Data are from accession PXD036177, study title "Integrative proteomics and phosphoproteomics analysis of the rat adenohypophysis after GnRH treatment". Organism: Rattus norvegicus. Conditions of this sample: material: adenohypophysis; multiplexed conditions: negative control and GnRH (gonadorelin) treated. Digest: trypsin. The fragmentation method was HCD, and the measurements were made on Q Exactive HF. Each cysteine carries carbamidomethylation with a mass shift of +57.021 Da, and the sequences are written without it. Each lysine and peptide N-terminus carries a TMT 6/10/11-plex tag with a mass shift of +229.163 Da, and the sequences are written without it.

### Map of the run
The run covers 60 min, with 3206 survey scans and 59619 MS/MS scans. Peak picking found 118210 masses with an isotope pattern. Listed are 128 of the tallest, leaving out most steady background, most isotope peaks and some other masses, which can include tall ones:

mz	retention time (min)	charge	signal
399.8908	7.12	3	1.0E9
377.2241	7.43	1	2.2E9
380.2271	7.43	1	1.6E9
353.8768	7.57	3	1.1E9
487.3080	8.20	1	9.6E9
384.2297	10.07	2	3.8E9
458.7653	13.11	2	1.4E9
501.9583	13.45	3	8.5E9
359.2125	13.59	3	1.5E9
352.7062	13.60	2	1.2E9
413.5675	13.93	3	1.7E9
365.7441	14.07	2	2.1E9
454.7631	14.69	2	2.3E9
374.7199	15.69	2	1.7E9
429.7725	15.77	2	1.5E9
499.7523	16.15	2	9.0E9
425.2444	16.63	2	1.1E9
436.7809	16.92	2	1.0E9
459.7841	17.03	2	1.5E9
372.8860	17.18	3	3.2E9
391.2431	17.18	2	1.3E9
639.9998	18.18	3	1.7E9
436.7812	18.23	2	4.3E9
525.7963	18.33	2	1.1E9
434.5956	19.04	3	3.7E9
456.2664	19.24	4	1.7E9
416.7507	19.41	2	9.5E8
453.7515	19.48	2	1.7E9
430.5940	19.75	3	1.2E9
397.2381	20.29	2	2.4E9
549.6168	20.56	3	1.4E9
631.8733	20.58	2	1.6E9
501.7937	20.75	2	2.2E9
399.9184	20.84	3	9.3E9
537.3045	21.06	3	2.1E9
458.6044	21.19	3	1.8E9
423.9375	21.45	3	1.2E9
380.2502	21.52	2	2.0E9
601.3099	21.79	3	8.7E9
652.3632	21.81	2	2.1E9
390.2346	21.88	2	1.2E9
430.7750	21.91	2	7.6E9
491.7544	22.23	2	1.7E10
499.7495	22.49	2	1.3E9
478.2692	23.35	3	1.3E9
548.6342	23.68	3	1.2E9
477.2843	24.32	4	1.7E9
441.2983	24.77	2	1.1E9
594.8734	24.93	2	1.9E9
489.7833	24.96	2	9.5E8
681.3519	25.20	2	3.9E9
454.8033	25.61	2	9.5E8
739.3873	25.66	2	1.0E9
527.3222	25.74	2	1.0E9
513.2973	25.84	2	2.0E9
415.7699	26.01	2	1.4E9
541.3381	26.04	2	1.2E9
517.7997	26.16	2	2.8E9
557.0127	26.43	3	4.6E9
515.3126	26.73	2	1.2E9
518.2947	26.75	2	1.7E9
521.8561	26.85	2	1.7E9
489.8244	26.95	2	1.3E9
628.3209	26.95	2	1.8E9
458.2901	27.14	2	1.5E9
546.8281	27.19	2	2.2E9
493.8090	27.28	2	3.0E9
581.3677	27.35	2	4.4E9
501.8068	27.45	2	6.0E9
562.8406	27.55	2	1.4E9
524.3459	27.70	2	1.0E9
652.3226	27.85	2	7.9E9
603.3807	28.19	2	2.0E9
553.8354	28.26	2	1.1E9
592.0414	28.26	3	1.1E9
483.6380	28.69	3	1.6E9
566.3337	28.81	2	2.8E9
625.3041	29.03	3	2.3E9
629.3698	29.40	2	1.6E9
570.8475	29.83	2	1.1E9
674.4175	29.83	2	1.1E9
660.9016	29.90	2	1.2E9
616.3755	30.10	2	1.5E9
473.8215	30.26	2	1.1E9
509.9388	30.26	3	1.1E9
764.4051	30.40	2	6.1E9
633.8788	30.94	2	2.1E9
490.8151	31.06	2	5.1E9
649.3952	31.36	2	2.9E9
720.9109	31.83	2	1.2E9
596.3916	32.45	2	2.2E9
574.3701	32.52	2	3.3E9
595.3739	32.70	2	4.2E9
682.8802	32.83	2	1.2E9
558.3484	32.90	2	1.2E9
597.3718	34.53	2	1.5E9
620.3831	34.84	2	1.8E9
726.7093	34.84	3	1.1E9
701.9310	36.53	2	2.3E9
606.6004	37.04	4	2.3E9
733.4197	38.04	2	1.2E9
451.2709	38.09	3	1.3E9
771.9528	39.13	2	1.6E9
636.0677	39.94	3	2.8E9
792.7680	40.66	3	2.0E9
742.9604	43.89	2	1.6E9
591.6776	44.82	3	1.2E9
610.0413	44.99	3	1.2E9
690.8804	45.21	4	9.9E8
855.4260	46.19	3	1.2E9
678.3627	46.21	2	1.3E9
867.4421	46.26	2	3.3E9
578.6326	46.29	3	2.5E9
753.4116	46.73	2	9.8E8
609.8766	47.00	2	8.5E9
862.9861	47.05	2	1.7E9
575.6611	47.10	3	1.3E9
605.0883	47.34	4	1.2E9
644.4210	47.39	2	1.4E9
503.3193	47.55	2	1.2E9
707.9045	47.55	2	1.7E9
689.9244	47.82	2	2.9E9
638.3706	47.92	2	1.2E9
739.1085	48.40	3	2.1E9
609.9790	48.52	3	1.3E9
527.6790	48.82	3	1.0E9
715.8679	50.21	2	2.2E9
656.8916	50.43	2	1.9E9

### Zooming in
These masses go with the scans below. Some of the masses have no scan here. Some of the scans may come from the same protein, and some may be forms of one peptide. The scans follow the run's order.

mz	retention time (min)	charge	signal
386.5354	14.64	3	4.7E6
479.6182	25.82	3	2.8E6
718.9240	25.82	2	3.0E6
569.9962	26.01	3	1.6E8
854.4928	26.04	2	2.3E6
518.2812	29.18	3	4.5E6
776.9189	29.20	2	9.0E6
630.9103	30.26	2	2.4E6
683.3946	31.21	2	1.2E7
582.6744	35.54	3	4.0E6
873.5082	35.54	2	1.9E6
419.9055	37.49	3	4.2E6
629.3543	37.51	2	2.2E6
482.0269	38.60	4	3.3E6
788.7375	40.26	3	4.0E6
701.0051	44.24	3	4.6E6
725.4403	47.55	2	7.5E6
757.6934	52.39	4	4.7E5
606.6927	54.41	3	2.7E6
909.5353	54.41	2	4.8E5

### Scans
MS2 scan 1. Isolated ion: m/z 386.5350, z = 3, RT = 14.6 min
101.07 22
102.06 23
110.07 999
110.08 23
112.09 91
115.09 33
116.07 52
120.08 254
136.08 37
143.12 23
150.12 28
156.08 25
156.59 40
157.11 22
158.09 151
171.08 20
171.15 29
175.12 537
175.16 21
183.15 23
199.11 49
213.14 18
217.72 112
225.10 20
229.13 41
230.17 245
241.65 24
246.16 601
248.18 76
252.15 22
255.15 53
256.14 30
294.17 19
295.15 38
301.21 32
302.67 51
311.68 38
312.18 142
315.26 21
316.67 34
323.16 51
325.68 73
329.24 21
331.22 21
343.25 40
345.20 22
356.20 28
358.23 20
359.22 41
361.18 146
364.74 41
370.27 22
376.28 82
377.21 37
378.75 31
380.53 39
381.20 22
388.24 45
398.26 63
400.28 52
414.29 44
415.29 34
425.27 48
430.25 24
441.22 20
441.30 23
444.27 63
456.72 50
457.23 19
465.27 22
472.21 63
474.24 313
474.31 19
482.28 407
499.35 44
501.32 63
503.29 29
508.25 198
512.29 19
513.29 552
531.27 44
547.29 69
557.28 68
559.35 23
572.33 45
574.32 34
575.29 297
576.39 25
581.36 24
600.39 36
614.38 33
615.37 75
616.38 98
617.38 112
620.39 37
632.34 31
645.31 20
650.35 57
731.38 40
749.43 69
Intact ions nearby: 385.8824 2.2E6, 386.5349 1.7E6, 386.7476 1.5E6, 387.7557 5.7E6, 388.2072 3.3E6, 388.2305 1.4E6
Peptide call: PADHFDAR
Estimated confidence: 0.99
Not ruled out: -
Protein: Acireductone dioxygenase (Adi1, Q562C9)
Annotated peaks: 110.07 (imm H), 112.09 (imm R-NH3), 120.08 (imm F), 157.11 (y1-H2O), 158.09 (y1-NH3), 175.12 (y1), 229.13 (y2-NH3), 230.17 (intact tag), 246.16 (y2), 316.67 (b4-H2O^2), 323.16 (y5^2), 325.68 (b4^2), 361.18 (y3), 370.27 (a2), 380.53 (parent-H2O^3), 398.26 (b2), 456.72 (b6^2), 508.25 (y4), 513.29 (b3), 632.34 (b4-H2O), 645.31 (y5), 650.35 (b4)

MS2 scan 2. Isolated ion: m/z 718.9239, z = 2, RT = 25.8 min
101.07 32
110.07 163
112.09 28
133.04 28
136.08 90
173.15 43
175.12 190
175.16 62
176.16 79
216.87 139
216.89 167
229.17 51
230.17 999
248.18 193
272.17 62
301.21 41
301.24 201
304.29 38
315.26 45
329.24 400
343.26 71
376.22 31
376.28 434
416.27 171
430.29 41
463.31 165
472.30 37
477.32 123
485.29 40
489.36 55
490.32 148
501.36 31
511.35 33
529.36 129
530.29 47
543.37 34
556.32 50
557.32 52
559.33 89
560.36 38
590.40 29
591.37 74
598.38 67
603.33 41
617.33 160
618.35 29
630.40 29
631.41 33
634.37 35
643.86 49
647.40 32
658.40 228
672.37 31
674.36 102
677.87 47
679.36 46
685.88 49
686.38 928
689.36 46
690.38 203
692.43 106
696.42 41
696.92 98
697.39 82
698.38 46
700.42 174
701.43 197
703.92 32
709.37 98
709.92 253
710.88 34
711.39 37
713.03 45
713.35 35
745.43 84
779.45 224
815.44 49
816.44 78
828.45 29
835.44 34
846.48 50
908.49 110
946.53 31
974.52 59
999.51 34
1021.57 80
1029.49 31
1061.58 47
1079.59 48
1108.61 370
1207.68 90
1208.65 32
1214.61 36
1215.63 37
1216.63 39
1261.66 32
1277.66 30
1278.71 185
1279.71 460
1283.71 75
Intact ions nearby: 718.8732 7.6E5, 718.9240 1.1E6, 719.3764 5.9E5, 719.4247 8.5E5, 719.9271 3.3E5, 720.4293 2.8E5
Peptide call: VSLESTQSK
Estimated confidence: 0.99
Not ruled out: -
Protein: Nesprin-2 (Syne2, A0A8I5ZNW6)
Annotated peaks: 101.07 (imm Q), 230.17 (intact tag), 301.24 (a1), 329.24 (b1), 376.28 (y1), 416.27 (b2), 463.31 (y2), 501.36 (a3), 511.35 (b3-H2O), 529.36 (b3), 591.37 (y3), 658.40 (b4), 692.43 (y4), 709.92 (parent-H2O^2), 745.43 (b5), 779.45 (y5), 846.48 (b6), 908.49 (y6), 1021.57 (y7), 1061.58 (b8), 1108.61 (y8)

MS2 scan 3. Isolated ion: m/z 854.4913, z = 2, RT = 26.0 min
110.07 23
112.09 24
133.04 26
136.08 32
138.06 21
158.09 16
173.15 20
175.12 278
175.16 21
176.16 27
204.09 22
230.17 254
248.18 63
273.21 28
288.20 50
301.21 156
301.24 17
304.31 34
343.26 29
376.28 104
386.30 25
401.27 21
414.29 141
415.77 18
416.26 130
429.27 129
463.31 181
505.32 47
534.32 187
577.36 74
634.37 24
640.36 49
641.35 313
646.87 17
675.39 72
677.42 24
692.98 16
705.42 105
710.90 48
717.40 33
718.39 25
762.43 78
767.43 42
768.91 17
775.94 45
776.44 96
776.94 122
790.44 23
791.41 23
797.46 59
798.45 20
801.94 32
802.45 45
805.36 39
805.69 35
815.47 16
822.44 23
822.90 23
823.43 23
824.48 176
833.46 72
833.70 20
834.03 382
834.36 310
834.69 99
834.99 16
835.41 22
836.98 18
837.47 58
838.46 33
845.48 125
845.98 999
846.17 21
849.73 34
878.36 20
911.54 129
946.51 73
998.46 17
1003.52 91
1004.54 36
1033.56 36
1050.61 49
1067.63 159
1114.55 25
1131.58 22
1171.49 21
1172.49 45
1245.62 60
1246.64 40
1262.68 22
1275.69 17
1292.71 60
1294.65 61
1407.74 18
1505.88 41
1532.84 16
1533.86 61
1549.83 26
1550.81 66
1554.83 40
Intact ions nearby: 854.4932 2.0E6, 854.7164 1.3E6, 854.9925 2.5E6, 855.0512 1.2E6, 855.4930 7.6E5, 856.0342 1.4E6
Peptide call: AQPDRPVGLEQLR
Estimated confidence: 0.99
Not ruled out: -
Protein: Acireductone dioxygenase (Adi1, Q562C9)
Annotated peaks: 112.09 (imm R-NH3), 158.09 (y1-NH3), 175.12 (y1), 230.17 (intact tag), 273.21 (a1), 288.20 (y2), 301.21 (b1), 401.27 (a2), 416.26 (y3), 429.27 (b2), 534.32 (y9^2), 640.36 (y11^2), 641.35 (b4), 646.87 (b10^2), 710.90 (b11^2), 767.43 (b12^2), 797.46 (b5), 845.48 (parent-H2O^2), 845.98 (parent-NH3^2), 911.54 (y8), 1033.56 (b8-NH3), 1067.63 (y9), 1262.68 (y11-NH3), 1275.69 (b10-NH3), 1292.71 (b10), 1533.86 (b12)
Probably co-isolated: AIYQGPSSPDKS, 2+, precursor 854.47. Ions: 414.29 (b2), 463.31 (y2), 577.36 (b3), 675.39 (y4), 705.42 (b4), 946.51 (y7), 1131.58 (y9), 1294.65 (y10), 1407.74 (y11)

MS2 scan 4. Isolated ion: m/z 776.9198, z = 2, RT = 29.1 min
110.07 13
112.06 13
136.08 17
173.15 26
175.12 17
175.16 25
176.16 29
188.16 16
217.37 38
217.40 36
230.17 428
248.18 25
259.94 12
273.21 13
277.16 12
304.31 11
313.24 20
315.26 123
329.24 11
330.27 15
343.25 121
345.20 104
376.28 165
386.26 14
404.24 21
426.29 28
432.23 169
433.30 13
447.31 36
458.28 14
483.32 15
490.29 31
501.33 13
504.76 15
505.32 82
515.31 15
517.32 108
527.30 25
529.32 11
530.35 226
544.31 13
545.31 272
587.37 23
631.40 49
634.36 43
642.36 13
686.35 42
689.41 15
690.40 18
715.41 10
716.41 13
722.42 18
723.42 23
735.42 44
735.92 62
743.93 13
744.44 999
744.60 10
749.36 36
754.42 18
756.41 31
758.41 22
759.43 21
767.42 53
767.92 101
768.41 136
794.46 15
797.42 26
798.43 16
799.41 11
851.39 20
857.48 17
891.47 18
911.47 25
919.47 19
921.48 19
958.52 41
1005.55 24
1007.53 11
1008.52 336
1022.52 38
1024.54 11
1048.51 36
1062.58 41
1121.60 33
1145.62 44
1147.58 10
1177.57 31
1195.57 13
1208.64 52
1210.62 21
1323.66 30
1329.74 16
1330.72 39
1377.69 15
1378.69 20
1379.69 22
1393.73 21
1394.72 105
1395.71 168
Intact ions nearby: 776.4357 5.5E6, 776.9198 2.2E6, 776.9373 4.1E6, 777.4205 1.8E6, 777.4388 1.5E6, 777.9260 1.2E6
Peptide call: DSLPNYEEK
Estimated confidence: 0.99
Not ruled out: -
Protein: Acireductone dioxygenase (Adi1, Q562C9)
Annotated peaks: 136.08 (imm Y), 230.17 (intact tag), 345.20 (b1), 376.28 (y1), 404.24 (a2), 432.23 (b2), 504.76 (y6^2), 505.32 (y2), 517.32 (a3), 527.30 (b3-H2O), 545.31 (b3), 634.36 (y3), 642.36 (b4), 756.41 (b5), 767.92 (parent-H2O^2), 768.41 (parent-H2O^2+i), 797.42 (y4), 891.47 (a6), 911.47 (y5), 919.47 (b6), 1008.52 (y6), 1048.51 (b7), 1121.60 (y7), 1177.57 (b8), 1208.64 (y8)

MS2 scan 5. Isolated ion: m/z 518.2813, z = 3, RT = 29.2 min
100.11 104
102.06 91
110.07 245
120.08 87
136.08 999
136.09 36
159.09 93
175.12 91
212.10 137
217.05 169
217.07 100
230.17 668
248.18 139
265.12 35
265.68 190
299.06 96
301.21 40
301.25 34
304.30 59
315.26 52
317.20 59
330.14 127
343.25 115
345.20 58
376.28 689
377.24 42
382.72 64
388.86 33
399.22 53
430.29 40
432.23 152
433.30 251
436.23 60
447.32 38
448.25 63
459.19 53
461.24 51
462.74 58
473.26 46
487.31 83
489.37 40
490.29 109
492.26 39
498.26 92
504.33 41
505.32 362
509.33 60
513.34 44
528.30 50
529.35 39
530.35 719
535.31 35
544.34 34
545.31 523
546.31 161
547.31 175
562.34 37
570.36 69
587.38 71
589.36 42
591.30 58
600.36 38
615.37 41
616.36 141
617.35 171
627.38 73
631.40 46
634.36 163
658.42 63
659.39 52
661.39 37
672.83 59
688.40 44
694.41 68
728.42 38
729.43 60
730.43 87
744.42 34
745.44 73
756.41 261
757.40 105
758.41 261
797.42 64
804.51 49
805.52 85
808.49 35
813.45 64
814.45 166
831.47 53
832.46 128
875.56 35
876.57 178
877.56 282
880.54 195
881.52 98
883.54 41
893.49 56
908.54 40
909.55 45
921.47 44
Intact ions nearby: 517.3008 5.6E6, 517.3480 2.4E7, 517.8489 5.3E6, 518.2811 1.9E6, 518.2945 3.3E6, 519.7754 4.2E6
The same neutral mass as scan 4, in a different charge state and at about the same time. The peaks in common include that scan's b1, b2, b3, b5, y1, y2, y3 and y4.
Peptide call: DSLPNYEEK
Estimated confidence: 0.99
Not ruled out: -
Protein: Acireductone dioxygenase (Adi1, Q562C9)
Annotated peaks: 102.06 (imm E), 136.08 (imm Y), 230.17 (intact tag), 317.20 (a1), 345.20 (b1), 376.28 (y1), 399.22 (y4^2), 432.23 (b2), 487.31 (y2-H2O), 505.32 (y2), 545.31 (b3), 634.36 (y3), 756.41 (b5), 797.42 (y4)

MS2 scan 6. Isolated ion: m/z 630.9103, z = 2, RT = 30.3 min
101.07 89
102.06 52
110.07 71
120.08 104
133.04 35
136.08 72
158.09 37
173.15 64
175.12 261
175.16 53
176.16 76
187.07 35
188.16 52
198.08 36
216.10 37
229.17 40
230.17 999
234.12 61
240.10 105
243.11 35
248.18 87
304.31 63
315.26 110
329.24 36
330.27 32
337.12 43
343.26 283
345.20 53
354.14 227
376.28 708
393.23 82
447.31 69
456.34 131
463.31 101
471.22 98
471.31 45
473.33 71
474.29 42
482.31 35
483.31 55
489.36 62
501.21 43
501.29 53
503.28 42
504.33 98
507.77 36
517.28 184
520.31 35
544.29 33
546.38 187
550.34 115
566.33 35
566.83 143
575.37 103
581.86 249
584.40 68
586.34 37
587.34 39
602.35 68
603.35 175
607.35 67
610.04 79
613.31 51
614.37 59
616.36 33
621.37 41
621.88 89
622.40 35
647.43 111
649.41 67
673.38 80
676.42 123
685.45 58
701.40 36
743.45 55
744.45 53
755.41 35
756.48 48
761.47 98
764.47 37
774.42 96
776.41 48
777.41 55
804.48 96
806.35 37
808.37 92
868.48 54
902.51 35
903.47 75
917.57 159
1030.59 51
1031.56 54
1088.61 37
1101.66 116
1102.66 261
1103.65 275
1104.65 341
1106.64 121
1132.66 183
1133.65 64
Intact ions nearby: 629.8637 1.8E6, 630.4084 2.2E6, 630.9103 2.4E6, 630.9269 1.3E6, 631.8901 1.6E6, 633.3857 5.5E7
Peptide call: LLQTAQK picked at isotope +1
Estimated confidence: 0.99
Not ruled out: -
Protein: Nesprin-2 (Syne2, A0A8I5ZNW6)
Annotated peaks: 101.07 (imm Q), 230.17 (intact tag), 315.26 (a1), 343.26 (b1), 376.28 (y1), 456.34 (b2), 504.33 (y2), 575.37 (y3), 584.40 (b3), 676.42 (y4), 685.45 (b4), 756.48 (b5), 804.48 (y5), 917.57 (y6)

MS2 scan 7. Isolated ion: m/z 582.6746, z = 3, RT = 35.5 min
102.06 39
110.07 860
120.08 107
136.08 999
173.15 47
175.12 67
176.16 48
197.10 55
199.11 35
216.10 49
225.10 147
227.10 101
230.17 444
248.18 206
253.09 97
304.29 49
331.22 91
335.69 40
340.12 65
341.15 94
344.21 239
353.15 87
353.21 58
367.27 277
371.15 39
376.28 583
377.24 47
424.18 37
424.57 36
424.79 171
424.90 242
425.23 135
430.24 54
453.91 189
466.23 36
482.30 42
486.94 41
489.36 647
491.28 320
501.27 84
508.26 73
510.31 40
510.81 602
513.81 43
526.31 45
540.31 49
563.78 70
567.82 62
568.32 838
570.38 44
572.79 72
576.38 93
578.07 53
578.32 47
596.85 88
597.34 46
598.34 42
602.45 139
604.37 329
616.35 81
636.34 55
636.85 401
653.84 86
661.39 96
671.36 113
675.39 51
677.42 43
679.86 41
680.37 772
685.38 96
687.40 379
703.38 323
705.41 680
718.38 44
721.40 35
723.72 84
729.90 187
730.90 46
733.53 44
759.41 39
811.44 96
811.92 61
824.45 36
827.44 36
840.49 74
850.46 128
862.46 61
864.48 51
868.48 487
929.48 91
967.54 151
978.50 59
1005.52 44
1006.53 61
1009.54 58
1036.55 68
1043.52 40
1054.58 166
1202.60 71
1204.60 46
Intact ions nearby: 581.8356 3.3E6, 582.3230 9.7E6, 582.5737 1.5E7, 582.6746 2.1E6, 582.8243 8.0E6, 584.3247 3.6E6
Peptide call: TPSTSPENTLLK
Estimated confidence: 0.90
Not ruled out: -
Protein: Nesprin-2 (Syne2, A0A8I5ZNW6)
Annotated peaks: 102.06 (imm E), 230.17 (intact tag), 331.22 (b1), 376.28 (y1), 489.36 (y2), 513.81 (y7-NH3^2), 598.34 (b4-H2O), 602.45 (y3), 616.35 (b4), 675.39 (a5), 685.38 (b5-H2O), 703.38 (b5), 929.48 (b7), 1043.52 (b8)
Probably co-isolated: FNLTYVSHDGDDKK, 4+, precursor 582.33. Ions: 491.28 (b2), 604.37 (b3), 705.41 (b4), 733.53 (y2), 868.48 (b5), 967.54 (b6), 1054.58 (b7)

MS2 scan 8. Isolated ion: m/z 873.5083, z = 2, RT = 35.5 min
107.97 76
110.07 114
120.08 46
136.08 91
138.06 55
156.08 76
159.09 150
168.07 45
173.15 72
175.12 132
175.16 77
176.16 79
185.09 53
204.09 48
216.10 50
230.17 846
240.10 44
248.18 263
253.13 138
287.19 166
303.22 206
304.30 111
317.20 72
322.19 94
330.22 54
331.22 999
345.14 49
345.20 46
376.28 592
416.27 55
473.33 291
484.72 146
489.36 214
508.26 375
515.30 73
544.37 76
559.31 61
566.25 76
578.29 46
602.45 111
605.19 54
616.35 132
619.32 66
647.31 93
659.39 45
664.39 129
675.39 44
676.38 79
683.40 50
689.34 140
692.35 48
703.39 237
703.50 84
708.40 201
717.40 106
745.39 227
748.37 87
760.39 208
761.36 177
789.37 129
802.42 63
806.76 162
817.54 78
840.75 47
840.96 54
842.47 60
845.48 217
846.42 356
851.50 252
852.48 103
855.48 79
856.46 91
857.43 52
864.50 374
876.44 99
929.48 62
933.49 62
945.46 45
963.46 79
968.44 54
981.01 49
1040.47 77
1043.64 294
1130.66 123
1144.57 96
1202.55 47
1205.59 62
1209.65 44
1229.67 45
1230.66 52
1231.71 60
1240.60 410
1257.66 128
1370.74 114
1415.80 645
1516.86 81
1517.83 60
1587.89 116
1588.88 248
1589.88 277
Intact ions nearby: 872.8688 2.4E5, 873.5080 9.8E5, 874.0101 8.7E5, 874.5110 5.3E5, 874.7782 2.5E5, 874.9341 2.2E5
The same neutral mass as scan 7, at another charge and at about the same time. Shared peaks include that scan's b1, b4, b5, b7, y1, y2 and y3.
Peptide call: TPSTSPENTLLK
Estimated confidence: 0.99
Not ruled out: -
Protein: Nesprin-2 (Syne2, A0A8I5ZNW6)
Annotated peaks: 230.17 (intact tag), 303.22 (a1), 331.22 (b1), 345.14 (ENT internal), 376.28 (y1), 489.36 (y2), 515.30 (b3), 602.45 (y3), 616.35 (b4), 675.39 (a5), 703.39 (b5), 703.50 (y4), 708.40 (y11^2), 817.54 (y5), 864.50 (parent-H2O^2), 929.48 (b7), 1043.64 (y7), 1130.66 (y8), 1144.57 (b9), 1231.71 (y9), 1257.66 (b10), 1370.74 (b11), 1415.80 (y11)

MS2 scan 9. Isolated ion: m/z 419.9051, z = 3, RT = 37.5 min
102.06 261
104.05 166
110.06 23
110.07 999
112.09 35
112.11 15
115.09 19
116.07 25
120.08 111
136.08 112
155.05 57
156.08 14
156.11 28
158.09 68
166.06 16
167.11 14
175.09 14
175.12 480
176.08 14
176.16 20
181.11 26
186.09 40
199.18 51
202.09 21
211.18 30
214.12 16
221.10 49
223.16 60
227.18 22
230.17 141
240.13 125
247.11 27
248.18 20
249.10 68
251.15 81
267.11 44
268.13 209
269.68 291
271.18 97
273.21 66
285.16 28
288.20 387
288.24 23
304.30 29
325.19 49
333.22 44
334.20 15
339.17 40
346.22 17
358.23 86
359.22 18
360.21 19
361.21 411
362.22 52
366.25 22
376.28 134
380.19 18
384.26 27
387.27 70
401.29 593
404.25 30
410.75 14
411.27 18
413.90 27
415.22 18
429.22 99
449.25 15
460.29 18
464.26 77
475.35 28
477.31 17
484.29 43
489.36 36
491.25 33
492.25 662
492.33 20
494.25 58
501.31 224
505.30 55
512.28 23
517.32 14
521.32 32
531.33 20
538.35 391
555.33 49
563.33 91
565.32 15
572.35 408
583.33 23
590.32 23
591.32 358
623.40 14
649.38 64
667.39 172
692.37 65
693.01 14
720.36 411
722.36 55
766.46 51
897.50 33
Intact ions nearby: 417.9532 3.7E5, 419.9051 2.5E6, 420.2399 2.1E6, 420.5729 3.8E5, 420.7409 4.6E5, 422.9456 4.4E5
Peptide call: MMVEHLLR
Estimated confidence: 0.99
Not ruled out: -
Protein: E3 ubiquitin-protein transferase MAEA (Maea, Q5RKJ1)
Annotated peaks: 102.06 (imm E), 104.05 (imm M), 110.07 (imm H), 112.09 (imm R-NH3), 158.09 (y1-NH3), 175.12 (y1), 199.18 (LL-CO internal), 223.16 (HL-CO internal), 227.18 (LL internal), 230.17 (intact tag), 249.10 (EH-H2O internal), 251.15 (HL internal), 267.11 (EH internal), 269.68 (y4^2), 271.18 (y2-NH3), 288.20 (y2), 325.19 (y5-H2O^2), 333.22 (a1), 334.20 (y5^2), 361.21 (b1), 380.19 (EHL internal), 384.26 (y3-NH3), 401.29 (y3), 413.90 (parent-H2O^3), 429.22 (b5^2), 449.25 (y7^2), 464.26 (a2), 492.25 (b2), 521.32 (y4-NH3), 538.35 (y4), 563.33 (a3), 591.32 (b3), 649.38 (y5-H2O), 667.39 (y5), 692.37 (a4), 720.36 (b4), 766.46 (y6), 897.50 (y7)

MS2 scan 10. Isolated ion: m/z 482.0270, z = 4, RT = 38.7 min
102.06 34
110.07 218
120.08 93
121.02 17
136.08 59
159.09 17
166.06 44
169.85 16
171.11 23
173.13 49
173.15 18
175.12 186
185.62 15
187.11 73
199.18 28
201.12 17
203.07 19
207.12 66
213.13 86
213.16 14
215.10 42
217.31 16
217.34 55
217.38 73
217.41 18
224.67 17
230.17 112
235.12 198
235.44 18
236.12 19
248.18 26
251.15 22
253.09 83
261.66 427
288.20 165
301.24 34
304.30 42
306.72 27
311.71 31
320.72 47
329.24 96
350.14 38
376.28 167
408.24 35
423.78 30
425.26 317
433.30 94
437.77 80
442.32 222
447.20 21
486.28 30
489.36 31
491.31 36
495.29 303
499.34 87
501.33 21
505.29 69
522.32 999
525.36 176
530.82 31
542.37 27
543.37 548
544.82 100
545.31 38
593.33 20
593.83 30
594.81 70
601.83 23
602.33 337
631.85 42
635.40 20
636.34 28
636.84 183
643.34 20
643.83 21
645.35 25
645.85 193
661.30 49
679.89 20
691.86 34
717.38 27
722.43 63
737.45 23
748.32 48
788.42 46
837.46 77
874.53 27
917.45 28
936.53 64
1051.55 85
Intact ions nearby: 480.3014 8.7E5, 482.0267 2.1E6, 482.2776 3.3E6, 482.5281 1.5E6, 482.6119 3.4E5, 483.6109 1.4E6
Peptide call: VLTPPHDVDSLPHLR
Estimated confidence: 0.99
Not ruled out: -
Protein: Calmodulin regulated spectrin-associated protein family, member 3 (Camsap3, A0A8I6AHT4)
Annotated peaks: 110.07 (imm H), 173.13 (SL-CO internal), 175.12 (y1), 187.11 (DV-CO internal), 201.12 (SL internal), 203.07 (DS internal), 207.12 (PH-CO internal), 213.13 (y3^2), 215.10 (DV internal), 230.17 (intact tag), 235.12 (PH internal), 251.15 (HL internal), 253.09 (HD internal), 261.66 (y4^2), 288.20 (y2), 301.24 (a1), 329.24 (b1), 350.14 (PHD internal), 408.24 (y3-NH3), 425.26 (y3), 437.77 (b6^2), 442.32 (b2), 447.20 (PPHD internal), 486.28 (b7-H2O^2), 495.29 (b7^2), 505.29 (y4-NH3), 522.32 (y4), 525.36 (b3-H2O), 543.37 (b3), 544.82 (b8^2), 593.33 (b9-H2O^2), 594.81 (y10^2), 602.33 (b9^2), 635.40 (y5), 636.84 (b10-H2O^2), 643.34 (y11^2), 645.85 (b10^2), 661.30 (PPHDVD internal), 691.86 (y12^2), 722.43 (y6), 837.46 (y7), 874.53 (b6), 936.53 (y8), 1051.55 (y9)

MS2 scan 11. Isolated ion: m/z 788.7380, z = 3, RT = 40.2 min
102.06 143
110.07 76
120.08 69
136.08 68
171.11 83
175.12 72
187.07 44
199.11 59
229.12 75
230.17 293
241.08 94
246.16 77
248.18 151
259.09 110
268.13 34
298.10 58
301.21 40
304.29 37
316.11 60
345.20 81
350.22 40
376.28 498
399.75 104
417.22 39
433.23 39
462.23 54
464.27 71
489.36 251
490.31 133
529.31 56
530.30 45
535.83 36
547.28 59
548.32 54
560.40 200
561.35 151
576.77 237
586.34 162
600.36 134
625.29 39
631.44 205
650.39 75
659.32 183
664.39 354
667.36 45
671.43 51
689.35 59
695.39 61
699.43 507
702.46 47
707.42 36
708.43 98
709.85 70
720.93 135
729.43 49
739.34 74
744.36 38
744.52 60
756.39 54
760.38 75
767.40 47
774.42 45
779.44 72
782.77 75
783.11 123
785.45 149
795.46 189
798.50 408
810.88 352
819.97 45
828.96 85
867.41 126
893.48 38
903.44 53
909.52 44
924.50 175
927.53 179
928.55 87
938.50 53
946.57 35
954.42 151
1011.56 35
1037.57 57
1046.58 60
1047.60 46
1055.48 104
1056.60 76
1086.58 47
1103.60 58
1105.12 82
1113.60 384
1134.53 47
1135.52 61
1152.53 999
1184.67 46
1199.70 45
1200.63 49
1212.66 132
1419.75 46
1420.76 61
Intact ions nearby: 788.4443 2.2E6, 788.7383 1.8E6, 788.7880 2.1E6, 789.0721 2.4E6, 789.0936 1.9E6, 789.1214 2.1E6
Peptide call: AVEGLVEEGVPTSQNYSEAR
Estimated confidence: 0.99
Not ruled out: -
Protein: Nesprin-2 (Syne2, A0A8I5ZNW6)
Annotated peaks: 102.06 (imm E), 136.08 (imm Y), 175.12 (y1), 230.17 (intact tag), 246.16 (y2), 298.10 (EEG-H2O internal), 301.21 (b1), 316.11 (EEG internal), 462.23 (y4), 529.31 (b3), 576.77 (y10^2), 586.34 (b4), 625.29 (y5), 671.43 (a5), 699.43 (b5), 739.34 (y6), 798.50 (b6), 867.41 (y7), 909.52 (b7-H2O), 927.53 (b7), 954.42 (y8), 1055.48 (y9), 1056.60 (b8), 1113.60 (b9), 1134.53 (y10-H2O), 1135.52 (y10-NH3), 1152.53 (y10), 1184.67 (a10), 1212.66 (b10)
Probably co-isolated: DKPLTGEQIESFANK, 3+, precursor 788.79. Ions: 376.28 (y1), 702.46 (b2), 708.43 (y4), 795.46 (y5), 924.50 (y6), 1199.70 (b7)

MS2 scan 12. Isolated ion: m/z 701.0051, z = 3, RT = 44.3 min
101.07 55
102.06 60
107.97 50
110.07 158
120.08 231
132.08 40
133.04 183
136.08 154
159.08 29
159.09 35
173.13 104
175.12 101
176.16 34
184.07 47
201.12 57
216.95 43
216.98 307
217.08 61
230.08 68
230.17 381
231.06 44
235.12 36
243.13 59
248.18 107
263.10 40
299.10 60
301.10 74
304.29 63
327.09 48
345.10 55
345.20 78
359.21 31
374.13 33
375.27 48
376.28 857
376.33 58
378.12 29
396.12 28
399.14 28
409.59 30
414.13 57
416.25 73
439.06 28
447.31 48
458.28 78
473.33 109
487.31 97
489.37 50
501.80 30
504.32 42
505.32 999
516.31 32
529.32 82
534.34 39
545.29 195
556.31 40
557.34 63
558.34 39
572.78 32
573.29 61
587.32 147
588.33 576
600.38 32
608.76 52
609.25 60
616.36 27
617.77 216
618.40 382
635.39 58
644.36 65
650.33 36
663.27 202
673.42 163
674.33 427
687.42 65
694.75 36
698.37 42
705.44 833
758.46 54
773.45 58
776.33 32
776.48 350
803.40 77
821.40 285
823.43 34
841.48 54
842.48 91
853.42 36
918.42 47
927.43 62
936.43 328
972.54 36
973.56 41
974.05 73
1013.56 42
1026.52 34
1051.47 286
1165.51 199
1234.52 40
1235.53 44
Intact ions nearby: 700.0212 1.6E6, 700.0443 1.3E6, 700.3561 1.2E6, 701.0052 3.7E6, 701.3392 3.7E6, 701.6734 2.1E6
Peptide call: WEEFDDNCASLEK
Estimated confidence: 0.99
Not ruled out: -
Protein: Nesprin-2 (Syne2, A0A8I5ZNW6)
Annotated peaks: 102.06 (imm E), 120.08 (imm F), 133.04 (imm C(cam)), 159.08 (AS internal), 159.09 (imm W), 173.13 (SL-CO internal), 201.12 (SL internal), 230.08 (DN internal), 230.17 (intact tag), 231.06 (DD internal), 243.13 (LE internal), 263.10 (FD internal), 345.10 (DDN internal), 376.28 (y1), 416.25 (b1), 487.31 (y2-H2O), 505.32 (y2), 545.29 (b2), 618.40 (y3), 674.33 (b3), 687.42 (y4-H2O), 705.44 (y4), 758.46 (y5-H2O), 776.48 (y5), 803.40 (b4-H2O), 821.40 (b4), 918.42 (b5-H2O), 936.43 (b5), 1051.47 (b6), 1165.51 (b7)

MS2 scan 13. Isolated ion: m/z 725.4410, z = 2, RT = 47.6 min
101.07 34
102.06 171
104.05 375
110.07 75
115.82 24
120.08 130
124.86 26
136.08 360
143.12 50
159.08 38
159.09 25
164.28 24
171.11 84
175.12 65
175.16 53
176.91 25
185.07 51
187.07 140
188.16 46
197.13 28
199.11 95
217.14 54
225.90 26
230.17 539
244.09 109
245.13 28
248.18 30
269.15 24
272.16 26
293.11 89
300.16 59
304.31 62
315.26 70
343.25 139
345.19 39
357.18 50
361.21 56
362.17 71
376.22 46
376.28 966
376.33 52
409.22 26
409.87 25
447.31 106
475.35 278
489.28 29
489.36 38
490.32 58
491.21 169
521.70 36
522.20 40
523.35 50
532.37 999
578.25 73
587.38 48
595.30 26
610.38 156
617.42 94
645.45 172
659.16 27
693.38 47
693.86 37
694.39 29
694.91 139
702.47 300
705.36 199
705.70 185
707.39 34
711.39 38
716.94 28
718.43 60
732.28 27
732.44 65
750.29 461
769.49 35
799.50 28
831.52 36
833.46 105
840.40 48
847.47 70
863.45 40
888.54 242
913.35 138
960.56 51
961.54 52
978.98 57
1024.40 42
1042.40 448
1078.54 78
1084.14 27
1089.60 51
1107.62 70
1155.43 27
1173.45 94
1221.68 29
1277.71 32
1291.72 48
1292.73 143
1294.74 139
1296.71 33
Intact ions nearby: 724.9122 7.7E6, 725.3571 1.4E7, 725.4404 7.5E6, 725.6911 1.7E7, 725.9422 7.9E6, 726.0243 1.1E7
Peptide call: LFLDDQLK
Estimated confidence: 0.99
Not ruled out: -
Protein: Nesprin-2 (Syne2, A0A8I5ZNW6)
Annotated peaks: 101.07 (imm Q), 120.08 (imm F), 230.17 (intact tag), 315.26 (a1), 343.25 (b1), 376.28 (y1), 489.36 (y2), 490.32 (b2), 617.42 (y3), 718.43 (b4), 732.44 (y4), 833.46 (b5), 847.47 (y5), 960.56 (y6), 1107.62 (y7)

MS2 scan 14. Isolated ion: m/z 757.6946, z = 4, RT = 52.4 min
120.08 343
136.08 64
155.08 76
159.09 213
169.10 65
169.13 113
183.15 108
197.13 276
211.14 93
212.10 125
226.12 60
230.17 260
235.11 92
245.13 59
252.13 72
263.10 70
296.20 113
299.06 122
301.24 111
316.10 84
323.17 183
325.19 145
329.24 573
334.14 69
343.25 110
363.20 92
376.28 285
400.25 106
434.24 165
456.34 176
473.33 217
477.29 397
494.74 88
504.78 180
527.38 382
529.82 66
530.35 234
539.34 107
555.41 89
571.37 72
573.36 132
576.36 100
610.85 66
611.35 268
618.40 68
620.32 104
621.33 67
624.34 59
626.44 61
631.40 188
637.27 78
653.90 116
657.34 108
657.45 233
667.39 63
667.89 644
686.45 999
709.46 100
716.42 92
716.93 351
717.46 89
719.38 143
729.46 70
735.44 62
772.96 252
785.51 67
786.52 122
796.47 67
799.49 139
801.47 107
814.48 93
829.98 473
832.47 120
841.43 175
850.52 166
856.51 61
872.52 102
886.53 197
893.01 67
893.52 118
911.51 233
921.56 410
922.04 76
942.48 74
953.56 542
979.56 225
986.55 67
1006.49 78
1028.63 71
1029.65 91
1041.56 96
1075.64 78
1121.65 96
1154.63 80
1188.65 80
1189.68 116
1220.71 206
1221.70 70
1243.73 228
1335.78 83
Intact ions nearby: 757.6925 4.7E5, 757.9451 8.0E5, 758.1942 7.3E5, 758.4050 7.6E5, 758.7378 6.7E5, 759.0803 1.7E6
Peptide call: LLAPPEAPGPAPPPAAWVIPGPATGPK
Estimated confidence: 0.99
Not ruled out: -
Protein: Calmodulin regulated spectrin-associated protein family, member 3 (Camsap3, A0A8I6AHT4)
Annotated peaks: 159.09 (imm W), 226.12 (APG internal), 230.17 (intact tag), 252.13 (PGP internal), 323.17 (APGP internal), 343.25 (b1), 363.20 (PAPP internal), 376.28 (y1), 400.25 (y6^2), 434.24 (PPPAA internal), 456.34 (b2), 473.33 (y2), 477.29 (y8^2), 527.38 (b3), 530.35 (y3), 620.32 (PPPAAW internal), 631.40 (y4), 667.89 (y11-NH3^2), 799.49 (y6), 850.52 (b6), 856.51 (y7), 893.01 (y16^2), 921.56 (b7), 953.56 (y8), 1075.64 (b9), 1243.73 (b11)

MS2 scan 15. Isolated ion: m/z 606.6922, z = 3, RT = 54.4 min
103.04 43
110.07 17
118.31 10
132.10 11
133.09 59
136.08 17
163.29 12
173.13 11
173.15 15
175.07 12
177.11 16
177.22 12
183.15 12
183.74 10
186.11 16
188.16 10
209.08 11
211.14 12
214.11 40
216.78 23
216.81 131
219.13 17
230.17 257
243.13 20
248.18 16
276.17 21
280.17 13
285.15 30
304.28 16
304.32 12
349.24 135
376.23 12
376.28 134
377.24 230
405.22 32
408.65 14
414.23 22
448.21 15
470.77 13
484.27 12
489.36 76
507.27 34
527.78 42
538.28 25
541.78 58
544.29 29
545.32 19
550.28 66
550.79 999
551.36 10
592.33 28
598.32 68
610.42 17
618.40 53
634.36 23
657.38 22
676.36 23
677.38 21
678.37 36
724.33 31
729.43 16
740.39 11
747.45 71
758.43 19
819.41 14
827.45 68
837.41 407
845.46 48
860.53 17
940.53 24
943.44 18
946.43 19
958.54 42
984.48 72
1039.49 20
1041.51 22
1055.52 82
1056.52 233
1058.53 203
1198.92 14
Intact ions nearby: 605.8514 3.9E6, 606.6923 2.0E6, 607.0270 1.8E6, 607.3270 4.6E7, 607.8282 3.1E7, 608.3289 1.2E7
Peptide call: AQDLTSLLEELK
Estimated confidence: 0.90
Not ruled out: -
Protein: Nesprin-2 (Syne2, A0A8I5ZNW6)
Annotated peaks: 230.17 (intact tag), 376.28 (y1), 489.36 (y2), 544.29 (b3), 618.40 (y3), 657.38 (b4), 729.43 (y4-H2O), 747.45 (y4), 758.43 (b5), 827.45 (b6-H2O), 845.46 (b6), 860.53 (y5), 940.53 (b7-H2O), 958.54 (b7)

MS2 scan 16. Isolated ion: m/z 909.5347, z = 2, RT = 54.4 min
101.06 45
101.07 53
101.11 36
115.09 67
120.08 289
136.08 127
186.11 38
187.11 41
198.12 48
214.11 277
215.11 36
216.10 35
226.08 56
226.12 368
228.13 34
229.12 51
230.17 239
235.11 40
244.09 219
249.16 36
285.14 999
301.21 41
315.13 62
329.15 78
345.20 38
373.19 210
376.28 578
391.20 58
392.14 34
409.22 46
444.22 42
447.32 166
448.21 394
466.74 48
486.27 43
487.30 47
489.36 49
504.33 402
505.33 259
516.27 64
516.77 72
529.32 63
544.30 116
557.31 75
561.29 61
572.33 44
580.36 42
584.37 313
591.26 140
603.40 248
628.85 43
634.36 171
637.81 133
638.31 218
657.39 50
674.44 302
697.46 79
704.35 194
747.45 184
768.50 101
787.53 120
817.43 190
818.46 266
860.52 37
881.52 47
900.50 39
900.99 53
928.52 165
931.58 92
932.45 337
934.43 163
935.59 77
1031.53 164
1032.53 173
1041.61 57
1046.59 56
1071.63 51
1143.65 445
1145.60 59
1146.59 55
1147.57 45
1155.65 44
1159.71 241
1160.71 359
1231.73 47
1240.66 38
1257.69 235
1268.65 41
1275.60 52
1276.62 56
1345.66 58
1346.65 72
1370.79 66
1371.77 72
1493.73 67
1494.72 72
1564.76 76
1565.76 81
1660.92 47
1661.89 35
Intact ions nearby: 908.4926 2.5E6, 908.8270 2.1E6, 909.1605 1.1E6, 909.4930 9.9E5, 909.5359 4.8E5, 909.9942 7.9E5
The same neutral mass as scan 15, in a different charge state and at about the same time. The peaks in common include scan 15's b3, b4, y1, y2, y4 and y5.
Peptide call: AQDLTSLLEELK
Estimated confidence: 0.90
Not ruled out: -
Protein: Nesprin-2 (Syne2, A0A8I5ZNW6)
Annotated peaks: 101.07 (imm Q), 230.17 (intact tag), 301.21 (b1), 376.28 (y1), 489.36 (y2), 544.30 (b3), 657.39 (b4), 747.45 (y4), 860.52 (y5), 1071.63 (b8)
Probably co-isolated: DMDLIDVNEAFAPQFLAVQK, 3+, precursor 908.16. Ions: 504.33 (y2), 591.26 (b3), 603.40 (y3), 674.44 (y4), 704.35 (b4), 787.53 (y5), 817.43 (b5), 1031.53 (b7), 1159.71 (y8), 1345.66 (b10)

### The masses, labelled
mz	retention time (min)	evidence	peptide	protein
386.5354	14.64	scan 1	PADHFDAR	Adi1
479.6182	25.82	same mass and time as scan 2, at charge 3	VSLESTQSK	Syne2
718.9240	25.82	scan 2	VSLESTQSK	Syne2
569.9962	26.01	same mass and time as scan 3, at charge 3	AQPDRPVGLEQLR	Adi1
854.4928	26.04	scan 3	AQPDRPVGLEQLR	Adi1
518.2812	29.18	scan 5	DSLPNYEEK	Adi1
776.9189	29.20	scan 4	DSLPNYEEK	Adi1
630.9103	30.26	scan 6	LLQTAQK picked at isotope +1	Syne2
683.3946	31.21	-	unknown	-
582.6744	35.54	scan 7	TPSTSPENTLLK	Syne2
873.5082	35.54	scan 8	TPSTSPENTLLK	Syne2
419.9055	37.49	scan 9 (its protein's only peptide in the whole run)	MMVEHLLR	Maea (rests on one peptide)
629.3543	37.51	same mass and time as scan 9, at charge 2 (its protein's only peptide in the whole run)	MMVEHLLR	Maea (rests on one peptide)
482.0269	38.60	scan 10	VLTPPHDVDSLPHLR	Camsap3
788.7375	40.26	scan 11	AVEGLVEEGVPTSQNYSEAR	Syne2
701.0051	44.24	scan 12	WEEFDDNCASLEK	Syne2
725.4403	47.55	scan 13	LFLDDQLK	Syne2
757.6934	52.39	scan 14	LLAPPEAPGPAPPPAAWVIPGPATGPK	Camsap3
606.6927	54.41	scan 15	AQDLTSLLEELK	Syne2
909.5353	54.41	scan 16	AQDLTSLLEELK	Syne2

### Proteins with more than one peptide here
- Scans 1, 3, 4 and 5: 3 peptides of Acireductone dioxygenase (Adi1, Q562C9). These scans cover residues 20-32, 72-80 and 161-168 of its 179 residues.
- Scans 2, 6, 7, 8, 11, 12, 13, 15 and 16: 7 peptides of Nesprin-2 (Syne2, A0A8I5ZNW6). These scans cover residues 403-422, 2197-2208, 2914-2921, 3076-3087, 3571-3577, 4610-4618 and 4838-4850 of its 6900 residues.
- Scans 10 and 14: 2 peptides of Calmodulin regulated spectrin-associated protein family, member 3 (Camsap3, A0A8I6AHT4). These scans cover residues 754-780 and 824-838 of its 1281 residues.